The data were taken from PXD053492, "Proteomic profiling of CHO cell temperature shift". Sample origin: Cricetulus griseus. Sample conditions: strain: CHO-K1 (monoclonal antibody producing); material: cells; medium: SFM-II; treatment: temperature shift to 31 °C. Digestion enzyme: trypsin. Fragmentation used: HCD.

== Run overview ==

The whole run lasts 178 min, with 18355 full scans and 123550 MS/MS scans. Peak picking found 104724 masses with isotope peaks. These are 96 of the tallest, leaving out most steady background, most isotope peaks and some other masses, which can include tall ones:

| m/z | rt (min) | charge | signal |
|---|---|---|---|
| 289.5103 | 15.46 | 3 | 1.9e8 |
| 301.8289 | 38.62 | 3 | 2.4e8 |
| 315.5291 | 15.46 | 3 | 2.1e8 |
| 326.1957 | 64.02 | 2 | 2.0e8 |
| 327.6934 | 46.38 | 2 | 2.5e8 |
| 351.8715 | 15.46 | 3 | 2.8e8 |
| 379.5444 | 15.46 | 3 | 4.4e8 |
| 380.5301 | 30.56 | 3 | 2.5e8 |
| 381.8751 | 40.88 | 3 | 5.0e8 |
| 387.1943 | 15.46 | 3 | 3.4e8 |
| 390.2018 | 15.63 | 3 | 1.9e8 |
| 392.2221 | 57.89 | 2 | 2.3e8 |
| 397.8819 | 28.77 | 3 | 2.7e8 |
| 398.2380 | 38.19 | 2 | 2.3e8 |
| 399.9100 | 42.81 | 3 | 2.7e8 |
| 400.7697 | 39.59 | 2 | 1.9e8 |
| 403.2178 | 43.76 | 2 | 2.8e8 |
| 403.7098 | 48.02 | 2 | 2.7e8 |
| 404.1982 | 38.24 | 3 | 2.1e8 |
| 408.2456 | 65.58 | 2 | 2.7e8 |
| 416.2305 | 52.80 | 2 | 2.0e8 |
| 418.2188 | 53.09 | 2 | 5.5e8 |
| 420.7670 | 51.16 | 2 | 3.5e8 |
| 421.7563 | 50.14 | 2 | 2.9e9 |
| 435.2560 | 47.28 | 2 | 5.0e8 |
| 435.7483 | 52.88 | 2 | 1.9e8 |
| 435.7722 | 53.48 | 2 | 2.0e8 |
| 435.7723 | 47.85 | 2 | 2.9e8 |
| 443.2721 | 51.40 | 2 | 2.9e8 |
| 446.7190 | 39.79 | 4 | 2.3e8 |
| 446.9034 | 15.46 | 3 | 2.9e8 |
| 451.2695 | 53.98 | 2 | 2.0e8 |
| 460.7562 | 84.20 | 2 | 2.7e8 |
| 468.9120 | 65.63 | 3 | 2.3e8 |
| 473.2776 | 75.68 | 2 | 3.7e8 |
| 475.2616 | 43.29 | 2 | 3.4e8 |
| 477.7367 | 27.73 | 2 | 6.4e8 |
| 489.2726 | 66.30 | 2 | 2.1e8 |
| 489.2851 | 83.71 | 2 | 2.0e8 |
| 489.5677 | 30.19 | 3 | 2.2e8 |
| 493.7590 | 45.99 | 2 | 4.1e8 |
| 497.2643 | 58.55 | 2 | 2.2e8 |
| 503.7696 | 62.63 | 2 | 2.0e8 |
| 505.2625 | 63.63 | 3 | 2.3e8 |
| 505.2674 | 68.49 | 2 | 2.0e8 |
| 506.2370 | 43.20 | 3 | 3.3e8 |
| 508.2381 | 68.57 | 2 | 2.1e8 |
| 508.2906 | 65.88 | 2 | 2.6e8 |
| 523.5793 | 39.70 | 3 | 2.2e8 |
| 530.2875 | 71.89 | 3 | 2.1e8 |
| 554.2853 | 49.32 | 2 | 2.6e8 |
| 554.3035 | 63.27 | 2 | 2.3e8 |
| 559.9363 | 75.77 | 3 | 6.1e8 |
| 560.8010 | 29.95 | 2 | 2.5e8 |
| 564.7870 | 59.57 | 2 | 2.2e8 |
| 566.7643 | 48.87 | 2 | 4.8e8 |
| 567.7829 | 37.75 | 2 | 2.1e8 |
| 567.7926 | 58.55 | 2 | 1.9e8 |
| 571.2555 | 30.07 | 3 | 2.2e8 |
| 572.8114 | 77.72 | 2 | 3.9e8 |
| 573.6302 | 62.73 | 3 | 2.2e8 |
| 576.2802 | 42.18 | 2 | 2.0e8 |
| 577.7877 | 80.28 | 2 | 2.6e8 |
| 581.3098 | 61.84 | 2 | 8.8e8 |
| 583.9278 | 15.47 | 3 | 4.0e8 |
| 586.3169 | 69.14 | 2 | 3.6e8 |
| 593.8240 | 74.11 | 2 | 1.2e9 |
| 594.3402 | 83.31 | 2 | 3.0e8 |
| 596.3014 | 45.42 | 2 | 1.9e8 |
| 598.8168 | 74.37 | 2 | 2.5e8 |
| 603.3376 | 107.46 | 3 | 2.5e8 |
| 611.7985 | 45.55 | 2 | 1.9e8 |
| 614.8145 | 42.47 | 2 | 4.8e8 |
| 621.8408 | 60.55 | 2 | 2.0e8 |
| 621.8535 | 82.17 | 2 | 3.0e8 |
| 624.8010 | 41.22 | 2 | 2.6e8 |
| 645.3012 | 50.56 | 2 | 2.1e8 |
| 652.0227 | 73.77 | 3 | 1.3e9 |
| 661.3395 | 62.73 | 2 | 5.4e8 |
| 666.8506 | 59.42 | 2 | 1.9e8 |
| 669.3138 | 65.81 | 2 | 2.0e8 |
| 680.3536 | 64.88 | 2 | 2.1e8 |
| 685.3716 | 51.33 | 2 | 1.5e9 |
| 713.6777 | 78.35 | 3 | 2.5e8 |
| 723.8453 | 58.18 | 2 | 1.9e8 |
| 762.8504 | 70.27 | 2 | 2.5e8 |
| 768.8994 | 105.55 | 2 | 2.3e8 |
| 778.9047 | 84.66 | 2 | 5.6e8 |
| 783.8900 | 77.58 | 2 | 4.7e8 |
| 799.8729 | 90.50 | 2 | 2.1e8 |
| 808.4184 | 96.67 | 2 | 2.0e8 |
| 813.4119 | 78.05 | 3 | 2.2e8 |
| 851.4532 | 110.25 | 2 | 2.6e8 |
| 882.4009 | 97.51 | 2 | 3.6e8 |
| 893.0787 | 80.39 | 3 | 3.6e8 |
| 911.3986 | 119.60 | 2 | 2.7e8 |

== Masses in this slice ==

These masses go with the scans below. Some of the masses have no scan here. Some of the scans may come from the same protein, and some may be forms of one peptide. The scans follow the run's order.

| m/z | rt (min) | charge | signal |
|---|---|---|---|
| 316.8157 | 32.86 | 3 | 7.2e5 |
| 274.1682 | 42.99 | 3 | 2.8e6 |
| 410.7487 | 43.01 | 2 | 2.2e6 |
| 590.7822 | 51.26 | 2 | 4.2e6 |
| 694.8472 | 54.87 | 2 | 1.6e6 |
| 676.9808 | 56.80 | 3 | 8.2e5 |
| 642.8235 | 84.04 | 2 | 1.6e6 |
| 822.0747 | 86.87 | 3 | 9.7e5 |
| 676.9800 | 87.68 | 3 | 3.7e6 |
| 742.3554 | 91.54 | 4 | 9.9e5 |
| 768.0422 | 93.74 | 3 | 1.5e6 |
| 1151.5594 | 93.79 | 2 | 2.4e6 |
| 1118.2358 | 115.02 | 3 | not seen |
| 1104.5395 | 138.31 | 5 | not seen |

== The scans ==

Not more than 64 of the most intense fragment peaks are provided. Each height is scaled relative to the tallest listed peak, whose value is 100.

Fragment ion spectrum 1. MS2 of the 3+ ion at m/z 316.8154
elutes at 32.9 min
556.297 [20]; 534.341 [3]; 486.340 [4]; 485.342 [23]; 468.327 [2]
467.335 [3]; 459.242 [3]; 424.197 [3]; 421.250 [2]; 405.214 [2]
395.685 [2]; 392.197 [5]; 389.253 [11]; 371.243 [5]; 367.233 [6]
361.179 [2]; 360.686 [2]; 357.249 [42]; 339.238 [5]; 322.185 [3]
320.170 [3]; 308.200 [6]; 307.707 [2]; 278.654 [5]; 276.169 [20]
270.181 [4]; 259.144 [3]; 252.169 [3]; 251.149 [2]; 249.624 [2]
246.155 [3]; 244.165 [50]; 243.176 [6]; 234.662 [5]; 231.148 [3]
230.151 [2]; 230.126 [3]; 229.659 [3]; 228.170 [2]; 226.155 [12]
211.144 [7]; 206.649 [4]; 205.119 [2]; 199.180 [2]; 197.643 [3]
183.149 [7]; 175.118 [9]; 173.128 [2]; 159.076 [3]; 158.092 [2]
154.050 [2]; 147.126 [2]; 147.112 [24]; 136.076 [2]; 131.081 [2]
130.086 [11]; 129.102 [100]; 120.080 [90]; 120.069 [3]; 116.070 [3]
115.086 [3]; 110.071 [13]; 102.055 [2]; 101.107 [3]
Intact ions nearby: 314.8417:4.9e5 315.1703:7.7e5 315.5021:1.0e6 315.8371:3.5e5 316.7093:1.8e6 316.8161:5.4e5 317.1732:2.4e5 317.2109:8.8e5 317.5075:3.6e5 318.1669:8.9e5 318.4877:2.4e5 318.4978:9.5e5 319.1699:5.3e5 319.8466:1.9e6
ID: TGSM(+15.99)PHFR
Match confidence: confident, 99%
Other candidates: n/a
Peak annotations:
556.297 [20] <y4>; 534.341 [3] <unassigned>; 486.340 [4] <unassigned>; 485.342 [23] <unassigned>; 468.327 [2] <unassigned>
467.335 [3] <unassigned>; 459.242 [3] <y3>; 424.197 [3] <y7++>; 421.250 [2] <unassigned>; 405.214 [2] <unassigned>
395.685 [2] <y6++>; 392.197 [5] <y7-CH4SO++>; 389.253 [11] <unassigned>; 371.243 [5] <unassigned>; 367.233 [6] <unassigned>
361.179 [2] <unassigned>; 360.686 [2] <unassigned>; 357.249 [42] <unassigned>; 339.238 [5] <unassigned>; 322.185 [3] <y2>
320.170 [3] <unassigned>; 308.200 [6] <unassigned>; 307.707 [2] <unassigned>; 278.654 [5] <y4++>; 276.169 [20] <unassigned>
270.181 [4] <unassigned>; 259.144 [3] <unassigned>; 252.169 [3] <unassigned>; 251.149 [2] <unassigned>; 249.624 [2] <unassigned>
246.155 [3] <unassigned>; 244.165 [50] <unassigned>; 243.176 [6] <unassigned>; 234.662 [5] <unassigned>; 231.148 [3] <unassigned>
230.151 [2] <unassigned>; 230.126 [3] <y3++>; 229.659 [3] <unassigned>; 228.170 [2] <unassigned>; 226.155 [12] <unassigned>
211.144 [7] <unassigned>; 206.649 [4] <unassigned>; 205.119 [2] <unassigned>; 199.180 [2] <unassigned>; 197.643 [3] <unassigned>
183.149 [7] <unassigned>; 175.118 [9] <y1>; 173.128 [2] <unassigned>; 159.076 [3] <b2>; 158.092 [2] <y1-NH3>
154.050 [2] <unassigned>; 147.126 [2] <unassigned>; 147.112 [24] <unassigned>; 136.076 [2] <unassigned>; 131.081 [2] <a2>
130.086 [11] <unassigned>; 129.102 [100] <unassigned>; 120.080 [90] <imm. F>; 120.069 [3] <unassigned>; 116.070 [3] <unassigned>
115.086 [3] <unassigned>; 110.071 [13] <imm. H>; 102.055 [2] <unassigned>; 101.107 [3] <unassigned>

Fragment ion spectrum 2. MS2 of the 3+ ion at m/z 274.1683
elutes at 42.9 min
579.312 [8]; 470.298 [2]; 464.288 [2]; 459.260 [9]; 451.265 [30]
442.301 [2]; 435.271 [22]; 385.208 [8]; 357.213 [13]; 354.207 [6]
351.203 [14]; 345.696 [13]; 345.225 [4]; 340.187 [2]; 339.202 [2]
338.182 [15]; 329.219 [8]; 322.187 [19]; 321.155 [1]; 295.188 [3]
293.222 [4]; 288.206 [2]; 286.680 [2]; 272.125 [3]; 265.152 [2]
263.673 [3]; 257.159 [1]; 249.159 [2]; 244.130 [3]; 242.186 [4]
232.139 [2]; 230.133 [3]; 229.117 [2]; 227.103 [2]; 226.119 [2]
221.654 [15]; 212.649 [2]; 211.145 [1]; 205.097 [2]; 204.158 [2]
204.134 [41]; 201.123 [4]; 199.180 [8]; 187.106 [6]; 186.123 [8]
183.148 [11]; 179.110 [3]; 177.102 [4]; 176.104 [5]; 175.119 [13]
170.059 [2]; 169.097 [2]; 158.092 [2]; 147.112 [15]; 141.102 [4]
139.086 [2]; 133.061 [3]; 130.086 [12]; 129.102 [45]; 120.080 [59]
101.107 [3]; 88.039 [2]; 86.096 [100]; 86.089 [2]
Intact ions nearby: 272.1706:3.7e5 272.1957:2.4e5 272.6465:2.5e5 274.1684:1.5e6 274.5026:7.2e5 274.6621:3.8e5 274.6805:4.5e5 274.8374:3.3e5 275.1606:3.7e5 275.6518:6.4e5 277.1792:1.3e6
ID: LKDLFGK
Match confidence: confident, 99%
Other candidates: n/a
Peak annotations:
579.312 [8] <y5>; 470.298 [2] <b4>; 464.288 [2] <y4>; 459.260 [9] <unassigned>; 451.265 [30] <unassigned>
442.301 [2] <a4>; 435.271 [22] <unassigned>; 385.208 [8] <unassigned>; 357.213 [13] <b3>; 354.207 [6] <y6++>
351.203 [14] <y3>; 345.696 [13] <y6-NH3++>; 345.225 [4] <unassigned>; 340.187 [2] <b3-NH3>; 339.202 [2] <b3-H2O>
338.182 [15] <unassigned>; 329.219 [8] <a3>; 322.187 [19] <unassigned>; 321.155 [1] <unassigned>; 295.188 [3] <unassigned>
293.222 [4] <unassigned>; 288.206 [2] <unassigned>; 286.680 [2] <unassigned>; 272.125 [3] <unassigned>; 265.152 [2] <unassigned>
263.673 [3] <unassigned>; 257.159 [1] <unassigned>; 249.159 [2] <unassigned>; 244.130 [3] <KD internal>; 242.186 [4] <b2>
232.139 [2] <unassigned>; 230.133 [3] <unassigned>; 229.117 [2] <DL internal>; 227.103 [2] <unassigned>; 226.119 [2] <unassigned>
221.654 [15] <unassigned>; 212.649 [2] <unassigned>; 211.145 [1] <unassigned>; 205.097 [2] <FG internal>; 204.158 [2] <unassigned>
204.134 [41] <y2>; 201.123 [4] <DL-CO internal>; 199.180 [8] <unassigned>; 187.106 [6] <y2-NH3>; 186.123 [8] <y2-H2O>
183.148 [11] <unassigned>; 179.110 [3] <b3++>; 177.102 [4] <FG-CO internal>; 176.104 [5] <y3++>; 175.119 [13] <unassigned>
170.059 [2] <unassigned>; 169.097 [2] <unassigned>; 158.092 [2] <unassigned>; 147.112 [15] <y1>; 141.102 [4] <unassigned>
139.086 [2] <unassigned>; 133.061 [3] <unassigned>; 130.086 [12] <y1-NH3>; 129.102 [45] <y1-H2O>; 120.080 [59] <imm. F>
101.107 [3] <imm. K>; 88.039 [2] <imm. D>; 86.096 [100] <imm. L/I>; 86.089 [2] <unassigned>

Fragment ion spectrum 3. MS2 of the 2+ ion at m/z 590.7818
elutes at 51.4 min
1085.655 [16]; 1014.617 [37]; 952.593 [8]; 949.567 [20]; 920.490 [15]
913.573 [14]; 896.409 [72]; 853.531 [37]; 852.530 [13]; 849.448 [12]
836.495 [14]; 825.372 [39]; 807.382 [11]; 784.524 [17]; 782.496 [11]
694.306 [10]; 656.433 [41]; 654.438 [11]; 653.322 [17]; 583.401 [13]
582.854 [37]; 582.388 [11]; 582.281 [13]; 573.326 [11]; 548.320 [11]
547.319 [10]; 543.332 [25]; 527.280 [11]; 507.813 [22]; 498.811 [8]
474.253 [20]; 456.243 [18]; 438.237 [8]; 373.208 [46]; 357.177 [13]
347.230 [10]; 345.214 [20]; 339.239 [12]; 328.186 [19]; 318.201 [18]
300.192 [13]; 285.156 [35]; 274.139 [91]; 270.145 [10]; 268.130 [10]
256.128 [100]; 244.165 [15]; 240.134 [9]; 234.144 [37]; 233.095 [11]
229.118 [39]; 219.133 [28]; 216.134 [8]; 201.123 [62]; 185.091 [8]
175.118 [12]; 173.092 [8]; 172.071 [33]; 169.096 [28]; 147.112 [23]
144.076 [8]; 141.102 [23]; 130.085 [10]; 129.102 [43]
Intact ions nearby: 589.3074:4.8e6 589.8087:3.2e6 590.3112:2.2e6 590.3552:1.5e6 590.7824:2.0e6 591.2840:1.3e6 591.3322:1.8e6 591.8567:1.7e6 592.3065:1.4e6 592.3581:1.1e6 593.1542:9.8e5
ID: NGLAGDTETFR
Match confidence: confident, 99%
Other candidates: n/a
Peak annotations:
1085.655 [16] <unassigned>; 1014.617 [37] <unassigned>; 952.593 [8] <unassigned>; 949.567 [20] <unassigned>; 920.490 [15] <unassigned>
913.573 [14] <unassigned>; 896.409 [72] <y8>; 853.531 [37] <unassigned>; 852.530 [13] <unassigned>; 849.448 [12] <unassigned>
836.495 [14] <unassigned>; 825.372 [39] <y7>; 807.382 [11] <unassigned>; 784.524 [17] <unassigned>; 782.496 [11] <unassigned>
694.306 [10] <unassigned>; 656.433 [41] <unassigned>; 654.438 [11] <unassigned>; 653.322 [17] <y5>; 583.401 [13] <unassigned>
582.854 [37] <unassigned>; 582.388 [11] <unassigned>; 582.281 [13] <unassigned>; 573.326 [11] <unassigned>; 548.320 [11] <unassigned>
547.319 [10] <unassigned>; 543.332 [25] <unassigned>; 527.280 [11] <unassigned>; 507.813 [22] <unassigned>; 498.811 [8] <unassigned>
474.253 [20] <unassigned>; 456.243 [18] <unassigned>; 438.237 [8] <unassigned>; 373.208 [46] <unassigned>; 357.177 [13] <unassigned>
347.230 [10] <unassigned>; 345.214 [20] <unassigned>; 339.239 [12] <unassigned>; 328.186 [19] <unassigned>; 318.201 [18] <unassigned>
300.192 [13] <unassigned>; 285.156 [35] <b3>; 274.139 [91] <unassigned>; 270.145 [10] <unassigned>; 268.130 [10] <b3-NH3>
256.128 [100] <unassigned>; 244.165 [15] <unassigned>; 240.134 [9] <unassigned>; 234.144 [37] <unassigned>; 233.095 [11] <unassigned>
229.118 [39] <unassigned>; 219.133 [28] <unassigned>; 216.134 [8] <unassigned>; 201.123 [62] <unassigned>; 185.091 [8] <unassigned>
175.118 [12] <y1>; 173.092 [8] <unassigned>; 172.071 [33] <b2>; 169.096 [28] <unassigned>; 147.112 [23] <unassigned>
144.076 [8] <a2>; 141.102 [23] <unassigned>; 130.085 [10] <unassigned>; 129.102 [43] <unassigned>

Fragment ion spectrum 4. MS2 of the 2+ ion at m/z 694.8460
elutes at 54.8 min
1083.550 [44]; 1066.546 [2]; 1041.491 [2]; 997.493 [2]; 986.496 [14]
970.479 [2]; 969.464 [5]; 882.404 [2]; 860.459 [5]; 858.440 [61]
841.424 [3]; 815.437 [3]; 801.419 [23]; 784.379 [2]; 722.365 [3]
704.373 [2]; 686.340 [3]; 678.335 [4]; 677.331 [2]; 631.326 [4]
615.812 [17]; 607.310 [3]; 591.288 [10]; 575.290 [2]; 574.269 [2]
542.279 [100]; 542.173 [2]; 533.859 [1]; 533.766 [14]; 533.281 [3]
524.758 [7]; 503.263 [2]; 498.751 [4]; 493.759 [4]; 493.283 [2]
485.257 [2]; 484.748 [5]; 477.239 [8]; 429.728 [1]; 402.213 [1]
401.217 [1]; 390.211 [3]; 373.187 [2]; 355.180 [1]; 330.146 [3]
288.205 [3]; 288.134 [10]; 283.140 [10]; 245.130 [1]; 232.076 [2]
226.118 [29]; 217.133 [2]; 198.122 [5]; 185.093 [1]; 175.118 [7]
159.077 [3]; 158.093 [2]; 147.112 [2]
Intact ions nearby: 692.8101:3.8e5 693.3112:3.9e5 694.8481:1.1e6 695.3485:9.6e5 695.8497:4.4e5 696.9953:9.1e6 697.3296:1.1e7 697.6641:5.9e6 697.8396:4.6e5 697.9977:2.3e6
ID: ASFPQGPINSTNR
Match confidence: confident, 99%
Other candidates: n/a
Peak annotations:
1083.550 [44] <y10>; 1066.546 [2] <unassigned>; 1041.491 [2] <unassigned>; 997.493 [2] <unassigned>; 986.496 [14] <y9>
970.479 [2] <unassigned>; 969.464 [5] <y9-NH3>; 882.404 [2] <unassigned>; 860.459 [5] <unassigned>; 858.440 [61] <y8>
841.424 [3] <y8-NH3>; 815.437 [3] <unassigned>; 801.419 [23] <y7>; 784.379 [2] <y7-NH3>; 722.365 [3] <unassigned>
704.373 [2] <y6>; 686.340 [3] <precursor-NH3++>; 678.335 [4] <unassigned>; 677.331 [2] <unassigned>; 631.326 [4] <unassigned>
615.812 [17] <y11++>; 607.310 [3] <y11-NH3++>; 591.288 [10] <y5>; 575.290 [2] <unassigned>; 574.269 [2] <unassigned>
542.279 [100] <y10++>; 542.173 [2] <unassigned>; 533.859 [1] <unassigned>; 533.766 [14] <y10-NH3++>; 533.281 [3] <y10-H2O++>
524.758 [7] <unassigned>; 503.263 [2] <unassigned>; 498.751 [4] <unassigned>; 493.759 [4] <y9++>; 493.283 [2] <unassigned>
485.257 [2] <unassigned>; 484.748 [5] <y9-H2O++>; 477.239 [8] <y4>; 429.728 [1] <y8++>; 402.213 [1] <unassigned>
401.217 [1] <y7++>; 390.211 [3] <y3>; 373.187 [2] <y3-NH3>; 355.180 [1] <unassigned>; 330.146 [3] <unassigned>
288.205 [3] <unassigned>; 288.134 [10] <b3-H2O>; 283.140 [10] <PQG internal>; 245.130 [1] <FP internal>; 232.076 [2] <unassigned>
226.118 [29] <PQ internal>; 217.133 [2] <FP-CO internal>; 198.122 [5] <PQ-CO internal>; 185.093 [1] <unassigned>; 175.118 [7] <y1>
159.077 [3] <b2>; 158.093 [2] <y1-NH3>; 147.112 [2] <unassigned>

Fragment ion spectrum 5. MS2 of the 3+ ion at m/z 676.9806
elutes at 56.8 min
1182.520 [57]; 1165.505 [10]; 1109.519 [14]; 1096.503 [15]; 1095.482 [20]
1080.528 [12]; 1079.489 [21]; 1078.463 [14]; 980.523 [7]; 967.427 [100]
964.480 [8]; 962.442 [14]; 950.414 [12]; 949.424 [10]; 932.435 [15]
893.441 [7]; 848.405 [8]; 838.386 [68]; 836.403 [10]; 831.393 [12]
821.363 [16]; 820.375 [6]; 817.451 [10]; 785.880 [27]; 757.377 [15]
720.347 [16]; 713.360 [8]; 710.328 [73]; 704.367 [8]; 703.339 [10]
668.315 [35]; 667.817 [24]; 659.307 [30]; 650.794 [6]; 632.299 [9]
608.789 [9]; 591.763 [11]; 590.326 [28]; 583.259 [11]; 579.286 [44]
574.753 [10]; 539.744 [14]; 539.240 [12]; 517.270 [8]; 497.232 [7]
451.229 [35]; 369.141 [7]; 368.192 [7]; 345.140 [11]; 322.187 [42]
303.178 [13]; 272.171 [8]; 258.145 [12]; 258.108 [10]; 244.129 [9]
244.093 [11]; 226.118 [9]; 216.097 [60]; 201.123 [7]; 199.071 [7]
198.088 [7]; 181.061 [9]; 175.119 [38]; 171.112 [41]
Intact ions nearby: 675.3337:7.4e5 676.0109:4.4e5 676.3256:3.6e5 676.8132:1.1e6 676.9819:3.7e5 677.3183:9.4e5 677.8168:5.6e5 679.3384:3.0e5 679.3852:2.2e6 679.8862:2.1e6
ID: AGDNTGPVTHFTQADVDAGR
Match confidence: confident, 99%
Other candidates: n/a
Peak annotations:
1182.520 [57] <unassigned>; 1165.505 [10] <unassigned>; 1109.519 [14] <unassigned>; 1096.503 [15] <unassigned>; 1095.482 [20] <unassigned>
1080.528 [12] <unassigned>; 1079.489 [21] <b11-H2O>; 1078.463 [14] <unassigned>; 980.523 [7] <unassigned>; 967.427 [100] <unassigned>
964.480 [8] <unassigned>; 962.442 [14] <unassigned>; 950.414 [12] <b10>; 949.424 [10] <unassigned>; 932.435 [15] <y9>
893.441 [7] <y17++>; 848.405 [8] <unassigned>; 838.386 [68] <unassigned>; 836.403 [10] <y16++>; 831.393 [12] <y8>
821.363 [16] <unassigned>; 820.375 [6] <unassigned>; 817.451 [10] <unassigned>; 785.880 [27] <y15++>; 757.377 [15] <y14++>
720.347 [16] <unassigned>; 713.360 [8] <unassigned>; 710.328 [73] <unassigned>; 704.367 [8] <unassigned>; 703.339 [10] <y7>
668.315 [35] <unassigned>; 667.817 [24] <unassigned>; 659.307 [30] <y12++>; 650.794 [6] <y12-NH3++>; 632.299 [9] <y6>
608.789 [9] <y11++>; 591.763 [11] <unassigned>; 590.326 [28] <unassigned>; 583.259 [11] <unassigned>; 579.286 [44] <unassigned>
574.753 [10] <unassigned>; 539.744 [14] <unassigned>; 539.240 [12] <unassigned>; 517.270 [8] <y5>; 497.232 [7] <unassigned>
451.229 [35] <unassigned>; 369.141 [7] <unassigned>; 368.192 [7] <unassigned>; 345.140 [11] <unassigned>; 322.187 [42] <unassigned>
303.178 [13] <y3>; 272.171 [8] <unassigned>; 258.145 [12] <unassigned>; 258.108 [10] <unassigned>; 244.129 [9] <unassigned>
244.093 [11] <b3>; 226.118 [9] <unassigned>; 216.097 [60] <a3>; 201.123 [7] <unassigned>; 199.071 [7] <unassigned>
198.088 [7] <unassigned>; 181.061 [9] <unassigned>; 175.119 [38] <y1>; 171.112 [41] <unassigned>

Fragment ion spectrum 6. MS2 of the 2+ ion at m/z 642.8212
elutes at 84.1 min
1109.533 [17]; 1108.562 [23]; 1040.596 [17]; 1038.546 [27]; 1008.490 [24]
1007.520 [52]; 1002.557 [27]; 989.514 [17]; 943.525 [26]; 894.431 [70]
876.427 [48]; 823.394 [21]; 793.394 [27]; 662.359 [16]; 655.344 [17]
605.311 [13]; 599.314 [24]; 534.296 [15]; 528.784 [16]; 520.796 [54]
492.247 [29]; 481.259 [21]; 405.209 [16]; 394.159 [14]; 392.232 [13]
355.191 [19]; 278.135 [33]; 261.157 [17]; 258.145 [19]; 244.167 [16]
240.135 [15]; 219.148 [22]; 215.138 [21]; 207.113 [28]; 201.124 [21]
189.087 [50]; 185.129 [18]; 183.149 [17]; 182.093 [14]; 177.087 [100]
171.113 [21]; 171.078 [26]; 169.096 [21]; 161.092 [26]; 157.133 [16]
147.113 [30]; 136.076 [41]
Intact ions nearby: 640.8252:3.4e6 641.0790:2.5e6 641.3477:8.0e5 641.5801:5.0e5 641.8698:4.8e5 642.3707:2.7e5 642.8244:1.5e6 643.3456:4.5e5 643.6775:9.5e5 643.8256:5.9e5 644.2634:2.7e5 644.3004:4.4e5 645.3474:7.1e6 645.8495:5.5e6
ID: KEFSPFGTITSA
Match confidence: confident, 99%
Other candidates: n/a
Peak annotations:
1109.533 [17] <unassigned>; 1108.562 [23] <b10>; 1040.596 [17] <unassigned>; 1038.546 [27] <unassigned>; 1008.490 [24] <unassigned>
1007.520 [52] <b9>; 1002.557 [27] <unassigned>; 989.514 [17] <b9-H2O>; 943.525 [26] <unassigned>; 894.431 [70] <b8>
876.427 [48] <b8-H2O>; 823.394 [21] <unassigned>; 793.394 [27] <b7>; 662.359 [16] <unassigned>; 655.344 [17] <unassigned>
605.311 [13] <unassigned>; 599.314 [24] <unassigned>; 534.296 [15] <unassigned>; 528.784 [16] <unassigned>; 520.796 [54] <unassigned>
492.247 [29] <b4>; 481.259 [21] <unassigned>; 405.209 [16] <b3>; 394.159 [14] <unassigned>; 392.232 [13] <unassigned>
355.191 [19] <unassigned>; 278.135 [33] <y3>; 261.157 [17] <unassigned>; 258.145 [19] <b2>; 244.167 [16] <unassigned>
240.135 [15] <b2-H2O>; 219.148 [22] <unassigned>; 215.138 [21] <unassigned>; 207.113 [28] <unassigned>; 201.124 [21] <unassigned>
189.087 [50] <unassigned>; 185.129 [18] <unassigned>; 183.149 [17] <unassigned>; 182.093 [14] <unassigned>; 177.087 [100] <y2>
171.113 [21] <unassigned>; 171.078 [26] <unassigned>; 169.096 [21] <unassigned>; 161.092 [26] <unassigned>; 157.133 [16] <unassigned>
147.113 [30] <unassigned>; 136.076 [41] <unassigned>

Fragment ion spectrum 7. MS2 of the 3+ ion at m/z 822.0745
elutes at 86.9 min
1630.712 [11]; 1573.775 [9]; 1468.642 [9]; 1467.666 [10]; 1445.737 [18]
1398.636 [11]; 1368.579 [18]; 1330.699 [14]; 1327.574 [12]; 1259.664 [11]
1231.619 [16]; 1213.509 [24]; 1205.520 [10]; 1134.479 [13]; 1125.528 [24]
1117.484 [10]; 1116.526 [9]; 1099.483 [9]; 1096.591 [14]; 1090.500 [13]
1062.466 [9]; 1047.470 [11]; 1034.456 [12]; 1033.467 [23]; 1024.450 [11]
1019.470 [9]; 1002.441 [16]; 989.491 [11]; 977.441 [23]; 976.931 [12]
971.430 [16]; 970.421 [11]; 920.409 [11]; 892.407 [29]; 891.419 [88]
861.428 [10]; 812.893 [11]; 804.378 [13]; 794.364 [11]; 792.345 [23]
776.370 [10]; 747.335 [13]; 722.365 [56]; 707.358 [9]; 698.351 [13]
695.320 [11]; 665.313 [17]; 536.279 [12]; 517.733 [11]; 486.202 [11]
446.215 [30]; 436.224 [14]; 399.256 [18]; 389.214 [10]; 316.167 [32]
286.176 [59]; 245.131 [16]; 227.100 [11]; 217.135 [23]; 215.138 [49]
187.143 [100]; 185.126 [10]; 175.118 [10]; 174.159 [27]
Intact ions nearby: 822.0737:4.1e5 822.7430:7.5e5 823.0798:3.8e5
ID: TIAILGAGHYVYADQPEEFNQK
Match confidence: confident, 99%
Other candidates: n/a
Peak annotations:
1630.712 [11] <y13>; 1573.775 [9] <b15>; 1468.642 [9] <unassigned>; 1467.666 [10] <y12>; 1445.737 [18] <b14>
1398.636 [11] <unassigned>; 1368.579 [18] <y11>; 1330.699 [14] <b13>; 1327.574 [12] <unassigned>; 1259.664 [11] <b12>
1231.619 [16] <unassigned>; 1213.509 [24] <unassigned>; 1205.520 [10] <y10>; 1134.479 [13] <y9>; 1125.528 [24] <y20++>
1117.484 [10] <y9-NH3>; 1116.526 [9] <y20-H2O++>; 1099.483 [9] <unassigned>; 1096.591 [14] <b11>; 1090.500 [13] <unassigned>
1062.466 [9] <unassigned>; 1047.470 [11] <unassigned>; 1034.456 [12] <unassigned>; 1033.467 [23] <y18++>; 1024.450 [11] <y18-H2O++>
1019.470 [9] <y8>; 1002.441 [16] <y8-NH3>; 989.491 [11] <unassigned>; 977.441 [23] <y17++ isotope>; 976.931 [12] <y17++>
971.430 [16] <unassigned>; 970.421 [11] <unassigned>; 920.409 [11] <unassigned>; 892.407 [29] <unassigned>; 891.419 [88] <y7>
861.428 [10] <unassigned>; 812.893 [11] <unassigned>; 804.378 [13] <unassigned>; 794.364 [11] <y6>; 792.345 [23] <unassigned>
776.370 [10] <y6-H2O>; 747.335 [13] <unassigned>; 722.365 [56] <unassigned>; 707.358 [9] <unassigned>; 698.351 [13] <unassigned>
695.320 [11] <unassigned>; 665.313 [17] <y5>; 536.279 [12] <y4>; 517.733 [11] <unassigned>; 486.202 [11] <unassigned>
446.215 [30] <y7++>; 436.224 [14] <unassigned>; 399.256 [18] <b4>; 389.214 [10] <y3>; 316.167 [32] <unassigned>
286.176 [59] <b3>; 245.131 [16] <unassigned>; 227.100 [11] <PE internal>; 217.135 [23] <unassigned>; 215.138 [49] <b2>
187.143 [100] <a2>; 185.126 [10] <IA internal>; 175.118 [10] <unassigned>; 174.159 [27] <unassigned>

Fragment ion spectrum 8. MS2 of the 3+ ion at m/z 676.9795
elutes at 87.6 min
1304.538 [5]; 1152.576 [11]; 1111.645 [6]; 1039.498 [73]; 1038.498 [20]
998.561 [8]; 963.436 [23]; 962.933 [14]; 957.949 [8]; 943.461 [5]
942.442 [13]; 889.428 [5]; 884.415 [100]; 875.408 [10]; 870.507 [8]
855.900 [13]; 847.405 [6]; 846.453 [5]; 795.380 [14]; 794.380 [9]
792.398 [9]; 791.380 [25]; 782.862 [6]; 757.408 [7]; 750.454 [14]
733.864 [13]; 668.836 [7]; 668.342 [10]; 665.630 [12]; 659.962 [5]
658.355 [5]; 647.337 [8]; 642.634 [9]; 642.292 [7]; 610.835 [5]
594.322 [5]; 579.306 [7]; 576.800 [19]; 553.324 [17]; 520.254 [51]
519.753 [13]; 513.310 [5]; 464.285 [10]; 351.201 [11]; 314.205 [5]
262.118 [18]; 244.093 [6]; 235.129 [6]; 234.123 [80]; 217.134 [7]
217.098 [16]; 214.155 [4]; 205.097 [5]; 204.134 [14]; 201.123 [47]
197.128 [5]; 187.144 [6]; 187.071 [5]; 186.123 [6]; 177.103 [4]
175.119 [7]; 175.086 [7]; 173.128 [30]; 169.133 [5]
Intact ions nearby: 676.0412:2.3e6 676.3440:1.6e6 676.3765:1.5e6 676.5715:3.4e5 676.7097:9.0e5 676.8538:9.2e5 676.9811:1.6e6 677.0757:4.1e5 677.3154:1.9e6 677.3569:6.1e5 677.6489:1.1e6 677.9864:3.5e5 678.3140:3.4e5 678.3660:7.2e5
Compared with scan 2, the neutral mass is about 1208.43 Da heavier. Shared peaks include that scan's y2, y3, y4 and y5.
ID: NFGEDMDDERLKDLFGK
Match confidence: confident, 99%
Other candidates: n/a
Peak annotations:
1304.538 [5] <b11-H2O>; 1152.576 [11] <unassigned>; 1111.645 [6] <unassigned>; 1039.498 [73] <unassigned>; 1038.498 [20] <unassigned>
998.561 [8] <unassigned>; 963.436 [23] <unassigned>; 962.933 [14] <unassigned>; 957.949 [8] <y16++>; 943.461 [5] <unassigned>
942.442 [13] <unassigned>; 889.428 [5] <unassigned>; 884.415 [100] <y15++>; 875.408 [10] <y15-H2O++>; 870.507 [8] <unassigned>
855.900 [13] <y14++>; 847.405 [6] <unassigned>; 846.453 [5] <unassigned>; 795.380 [14] <unassigned>; 794.380 [9] <unassigned>
792.398 [9] <unassigned>; 791.380 [25] <y13++>; 782.862 [6] <y13-NH3++>; 757.408 [7] <unassigned>; 750.454 [14] <unassigned>
733.864 [13] <y12++>; 668.836 [7] <unassigned>; 668.342 [10] <y11++>; 665.630 [12] <unassigned>; 659.962 [5] <unassigned>
658.355 [5] <unassigned>; 647.337 [8] <unassigned>; 642.634 [9] <unassigned>; 642.292 [7] <unassigned>; 610.835 [5] <y10++>
594.322 [5] <unassigned>; 579.306 [7] <y5>; 576.800 [19] <unassigned>; 553.324 [17] <y9++>; 520.254 [51] <unassigned>
519.753 [13] <unassigned>; 513.310 [5] <RLKD internal>; 464.285 [10] <y4>; 351.201 [11] <y3>; 314.205 [5] <unassigned>
262.118 [18] <b2>; 244.093 [6] <unassigned>; 235.129 [6] <unassigned>; 234.123 [80] <a2>; 217.134 [7] <unassigned>
217.098 [16] <unassigned>; 214.155 [4] <unassigned>; 205.097 [5] <unassigned>; 204.134 [14] <y2>; 201.123 [47] <unassigned>
197.128 [5] <unassigned>; 187.144 [6] <unassigned>; 187.071 [5] <unassigned>; 186.123 [6] <y2-H2O>; 177.103 [4] <unassigned>
175.119 [7] <unassigned>; 175.086 [7] <unassigned>; 173.128 [30] <unassigned>; 169.133 [5] <unassigned>

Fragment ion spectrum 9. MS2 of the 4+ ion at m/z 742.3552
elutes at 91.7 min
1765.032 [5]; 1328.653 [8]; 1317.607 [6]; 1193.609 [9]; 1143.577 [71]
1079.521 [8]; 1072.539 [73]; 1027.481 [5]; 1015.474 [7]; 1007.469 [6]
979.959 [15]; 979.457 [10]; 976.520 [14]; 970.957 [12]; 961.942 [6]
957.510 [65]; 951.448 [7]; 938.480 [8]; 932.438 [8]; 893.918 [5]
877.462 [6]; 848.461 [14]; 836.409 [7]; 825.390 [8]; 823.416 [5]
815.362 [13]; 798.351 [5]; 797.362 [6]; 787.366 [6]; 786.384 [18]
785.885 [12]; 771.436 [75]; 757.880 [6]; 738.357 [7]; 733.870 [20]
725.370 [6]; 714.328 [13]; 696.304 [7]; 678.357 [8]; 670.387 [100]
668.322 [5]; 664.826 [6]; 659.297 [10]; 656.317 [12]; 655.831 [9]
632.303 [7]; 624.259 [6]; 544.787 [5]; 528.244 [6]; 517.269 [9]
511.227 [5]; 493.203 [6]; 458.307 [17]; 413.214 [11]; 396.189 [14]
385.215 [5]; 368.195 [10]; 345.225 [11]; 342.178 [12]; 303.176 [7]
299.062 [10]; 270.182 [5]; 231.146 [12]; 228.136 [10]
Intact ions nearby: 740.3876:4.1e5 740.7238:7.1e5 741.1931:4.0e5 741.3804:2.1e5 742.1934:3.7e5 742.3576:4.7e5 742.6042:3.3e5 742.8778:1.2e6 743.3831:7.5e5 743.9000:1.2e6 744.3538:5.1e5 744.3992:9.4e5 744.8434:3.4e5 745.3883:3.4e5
Against scan 5, this peptide measures about 937.47 Da heavier. Recurring here: scan 5's y3, y5, y6, y9, y15++ and y16++.
ID: APHN(+0.98)GFLSLAGDNTGPVTHFTQADVDAGR
Match confidence: probable, 85%
Other candidates: other (unlikely, 15%)
Peak annotations:
1765.032 [5] <unassigned>; 1328.653 [8] <unassigned>; 1317.607 [6] <y12>; 1193.609 [9] <unassigned>; 1143.577 [71] <unassigned>
1079.521 [8] <y10>; 1072.539 [73] <unassigned>; 1027.481 [5] <unassigned>; 1015.474 [7] <unassigned>; 1007.469 [6] <unassigned>
979.959 [15] <y19++ isotope>; 979.457 [10] <y19++>; 976.520 [14] <unassigned>; 970.957 [12] <y19-NH3++>; 961.942 [6] <unassigned>
957.510 [65] <unassigned>; 951.448 [7] <unassigned>; 938.480 [8] <b9>; 932.438 [8] <y9>; 893.918 [5] <unassigned>
877.462 [6] <unassigned>; 848.461 [14] <unassigned>; 836.409 [7] <y16++>; 825.390 [8] <b8>; 823.416 [5] <unassigned>
815.362 [13] <unassigned>; 798.351 [5] <unassigned>; 797.362 [6] <unassigned>; 787.366 [6] <unassigned>; 786.384 [18] <y15++ isotope>
785.885 [12] <y15++>; 771.436 [75] <unassigned>; 757.880 [6] <unassigned>; 738.357 [7] <b7>; 733.870 [20] <unassigned>
725.370 [6] <unassigned>; 714.328 [13] <unassigned>; 696.304 [7] <unassigned>; 678.357 [8] <unassigned>; 670.387 [100] <unassigned>
668.322 [5] <unassigned>; 664.826 [6] <unassigned>; 659.297 [10] <unassigned>; 656.317 [12] <unassigned>; 655.831 [9] <unassigned>
632.303 [7] <y6>; 624.259 [6] <unassigned>; 544.787 [5] <unassigned>; 528.244 [6] <unassigned>; 517.269 [9] <y5>
511.227 [5] <unassigned>; 493.203 [6] <unassigned>; 458.307 [17] <unassigned>; 413.214 [11] <unassigned>; 396.189 [14] <unassigned>
385.215 [5] <unassigned>; 368.195 [10] <unassigned>; 345.225 [11] <unassigned>; 342.178 [12] <unassigned>; 303.176 [7] <y3>
299.062 [10] <unassigned>; 270.182 [5] <unassigned>; 231.146 [12] <unassigned>; 228.136 [10] <unassigned>

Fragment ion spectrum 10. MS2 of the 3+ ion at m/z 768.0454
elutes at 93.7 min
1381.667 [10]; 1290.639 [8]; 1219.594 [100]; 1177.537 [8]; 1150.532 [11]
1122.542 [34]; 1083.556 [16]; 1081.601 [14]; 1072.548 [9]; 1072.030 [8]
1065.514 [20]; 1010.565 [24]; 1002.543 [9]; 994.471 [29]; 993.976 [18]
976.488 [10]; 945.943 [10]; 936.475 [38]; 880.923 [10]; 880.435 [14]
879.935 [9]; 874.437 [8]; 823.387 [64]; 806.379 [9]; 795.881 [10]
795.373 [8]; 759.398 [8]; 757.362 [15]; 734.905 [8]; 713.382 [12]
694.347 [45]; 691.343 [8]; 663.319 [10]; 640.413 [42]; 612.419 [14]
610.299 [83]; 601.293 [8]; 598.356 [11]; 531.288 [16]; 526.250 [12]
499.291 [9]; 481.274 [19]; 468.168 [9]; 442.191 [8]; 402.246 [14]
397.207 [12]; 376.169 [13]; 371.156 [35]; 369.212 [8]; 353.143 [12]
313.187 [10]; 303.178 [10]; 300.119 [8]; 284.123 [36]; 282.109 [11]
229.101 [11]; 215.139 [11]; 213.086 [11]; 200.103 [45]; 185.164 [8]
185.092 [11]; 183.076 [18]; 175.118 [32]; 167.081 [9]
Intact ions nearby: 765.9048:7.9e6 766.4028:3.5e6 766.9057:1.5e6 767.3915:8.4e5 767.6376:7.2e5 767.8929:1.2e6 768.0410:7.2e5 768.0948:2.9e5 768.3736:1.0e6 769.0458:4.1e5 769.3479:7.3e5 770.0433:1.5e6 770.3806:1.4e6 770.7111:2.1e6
ID: AQLSVVDPDSAPGEIEYEVQR
Match confidence: confident, 99%
Other candidates: n/a
Peak annotations:
1381.667 [10] <unassigned>; 1290.639 [8] <y11>; 1219.594 [100] <y10>; 1177.537 [8] <unassigned>; 1150.532 [11] <unassigned>
1122.542 [34] <y9>; 1083.556 [16] <unassigned>; 1081.601 [14] <unassigned>; 1072.548 [9] <unassigned>; 1072.030 [8] <unassigned>
1065.514 [20] <y8>; 1010.565 [24] <unassigned>; 1002.543 [9] <unassigned>; 994.471 [29] <b10-H2O>; 993.976 [18] <unassigned>
976.488 [10] <unassigned>; 945.943 [10] <unassigned>; 936.475 [38] <y7>; 880.923 [10] <unassigned>; 880.435 [14] <unassigned>
879.935 [9] <unassigned>; 874.437 [8] <unassigned>; 823.387 [64] <y6>; 806.379 [9] <unassigned>; 795.881 [10] <y14++ isotope>
795.373 [8] <y14++>; 759.398 [8] <unassigned>; 757.362 [15] <unassigned>; 734.905 [8] <unassigned>; 713.382 [12] <b7>
694.347 [45] <y5>; 691.343 [8] <unassigned>; 663.319 [10] <unassigned>; 640.413 [42] <unassigned>; 612.419 [14] <unassigned>
610.299 [83] <y10++>; 601.293 [8] <y10-H2O++>; 598.356 [11] <b6>; 531.288 [16] <y4>; 526.250 [12] <PGEIE internal>
499.291 [9] <b5>; 481.274 [19] <b5-H2O>; 468.168 [9] <unassigned>; 442.191 [8] <unassigned>; 402.246 [14] <y3>
397.207 [12] <PGEI internal>; 376.169 [13] <unassigned>; 371.156 [35] <PDSA internal>; 369.212 [8] <unassigned>; 353.143 [12] <unassigned>
313.187 [10] <b3>; 303.178 [10] <y2>; 300.119 [8] <PDS internal>; 284.123 [36] <PGE internal>; 282.109 [11] <PDS-H2O internal>
229.101 [11] <unassigned>; 215.139 [11] <unassigned>; 213.086 [11] <DP internal>; 200.103 [45] <b2>; 185.164 [8] <unassigned>
185.092 [11] <DP-CO internal>; 183.076 [18] <b2-NH3>; 175.118 [32] <y1>; 167.081 [9] <unassigned>

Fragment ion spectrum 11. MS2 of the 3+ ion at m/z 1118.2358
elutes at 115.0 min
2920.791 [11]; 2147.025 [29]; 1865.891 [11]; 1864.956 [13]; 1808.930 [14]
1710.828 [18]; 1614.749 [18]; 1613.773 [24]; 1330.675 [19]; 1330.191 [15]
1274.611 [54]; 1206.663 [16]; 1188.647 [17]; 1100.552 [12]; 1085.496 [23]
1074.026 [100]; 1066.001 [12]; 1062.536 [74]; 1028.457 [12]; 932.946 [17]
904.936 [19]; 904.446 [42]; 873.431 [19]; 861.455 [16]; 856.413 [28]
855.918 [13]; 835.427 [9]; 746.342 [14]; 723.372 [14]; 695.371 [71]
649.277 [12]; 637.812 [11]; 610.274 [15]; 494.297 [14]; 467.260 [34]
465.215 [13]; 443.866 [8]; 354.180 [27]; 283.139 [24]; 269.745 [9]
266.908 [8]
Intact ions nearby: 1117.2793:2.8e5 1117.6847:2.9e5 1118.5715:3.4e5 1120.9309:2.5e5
ID: VEPGQAIPLTTVPGQGPPPGGQPDPELLQFC(+57.02)R
Match confidence: probable, 90%
Other candidates: n/a
Peak annotations:
2920.791 [11] <unassigned>; 2147.025 [29] <y20>; 1865.891 [11] <unassigned>; 1864.956 [13] <unassigned>; 1808.930 [14] <unassigned>
1710.828 [18] <y15>; 1614.749 [18] <unassigned>; 1613.773 [24] <y14>; 1330.675 [19] <unassigned>; 1330.191 [15] <unassigned>
1274.611 [54] <y10>; 1206.663 [16] <b12>; 1188.647 [17] <b12-H2O>; 1100.552 [12] <unassigned>; 1085.496 [23] <unassigned>
1074.026 [100] <y20++>; 1066.001 [12] <unassigned>; 1062.536 [74] <y8>; 1028.457 [12] <unassigned>; 932.946 [17] <y17++>
904.936 [19] <unassigned>; 904.446 [42] <y16++>; 873.431 [19] <unassigned>; 861.455 [16] <unassigned>; 856.413 [28] <unassigned>
855.918 [13] <y15++>; 835.427 [9] <unassigned>; 746.342 [14] <unassigned>; 723.372 [14] <y5>; 695.371 [71] <b7>
649.277 [12] <unassigned>; 637.812 [11] <y10++>; 610.274 [15] <y4>; 494.297 [14] <unassigned>; 467.260 [34] <PGQAI internal>
465.215 [13] <unassigned>; 443.866 [8] <unassigned>; 354.180 [27] <unassigned>; 283.139 [24] <PGQ internal>; 269.745 [9] <unassigned>
266.908 [8] <unassigned>

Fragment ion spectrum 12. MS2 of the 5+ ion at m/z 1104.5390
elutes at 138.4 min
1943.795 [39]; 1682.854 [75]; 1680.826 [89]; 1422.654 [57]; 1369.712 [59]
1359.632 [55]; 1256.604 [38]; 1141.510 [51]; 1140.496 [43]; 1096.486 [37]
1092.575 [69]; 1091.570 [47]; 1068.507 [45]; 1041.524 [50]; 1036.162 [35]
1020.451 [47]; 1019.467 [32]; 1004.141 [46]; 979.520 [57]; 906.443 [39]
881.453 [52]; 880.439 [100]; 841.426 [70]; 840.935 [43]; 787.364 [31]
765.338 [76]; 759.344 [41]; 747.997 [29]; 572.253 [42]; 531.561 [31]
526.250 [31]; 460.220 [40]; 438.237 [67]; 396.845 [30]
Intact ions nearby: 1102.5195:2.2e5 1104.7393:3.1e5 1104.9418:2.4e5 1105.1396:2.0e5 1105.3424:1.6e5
ID: none found

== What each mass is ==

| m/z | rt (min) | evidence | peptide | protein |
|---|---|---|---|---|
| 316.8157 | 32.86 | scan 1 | TGSM(+15.99)PHFR | Cspg4 |
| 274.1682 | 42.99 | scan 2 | LKDLFGK | Pabpc1 |
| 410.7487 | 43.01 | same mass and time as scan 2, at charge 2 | LKDLFGK | Pabpc1 |
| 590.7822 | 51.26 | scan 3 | NGLAGDTETFR | Cspg4 |
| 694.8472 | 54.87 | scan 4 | ASFPQGPINSTNR | Lypla1 |
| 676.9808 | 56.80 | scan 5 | AGDNTGPVTHFTQADVDAGR | Cspg4 |
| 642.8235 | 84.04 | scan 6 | KEFSPFGTITSA | Pabpc1 |
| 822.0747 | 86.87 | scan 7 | TIAILGAGHYVYADQPEEFNQK | 1-acylglycerol-3-phosphate O-acyltransferase ABHD5 (A0A8C2MXW6) |
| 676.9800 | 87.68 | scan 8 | NFGEDMDDERLKDLFGK | Pabpc1 |
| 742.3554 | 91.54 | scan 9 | APHN(+0.98)GFLSLAGDNTGPVTHFTQADVDAGR | Cspg4 |
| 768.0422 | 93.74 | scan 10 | AQLSVVDPDSAPGEIEYEVQR | Cspg4 |
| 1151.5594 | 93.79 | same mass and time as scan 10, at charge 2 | AQLSVVDPDSAPGEIEYEVQR | Cspg4 |
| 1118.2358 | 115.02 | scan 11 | VEPGQAIPLTTVPGQGPPPGGQPDPELLQFC(+57.02)R | Cspg4 |
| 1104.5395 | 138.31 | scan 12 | unlabelled | - |

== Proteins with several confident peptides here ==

- Scans 1, 3, 5, 9, 10 and 11: 6 peptides of Chondroitin sulfate proteoglycan 4 (Cspg4, A0A9J7JMH9). These scans cover residues 1855-1904, 2078-2085, 2267-2277 and 2279-2310 of its 2323 residues.
- Scans 2, 6 and 8: 3 peptides of Polyadenylate-binding protein (Pabpc1, A0A3L7ISI1). These scans cover residues 197-213 and 312-323 of its 636 residues.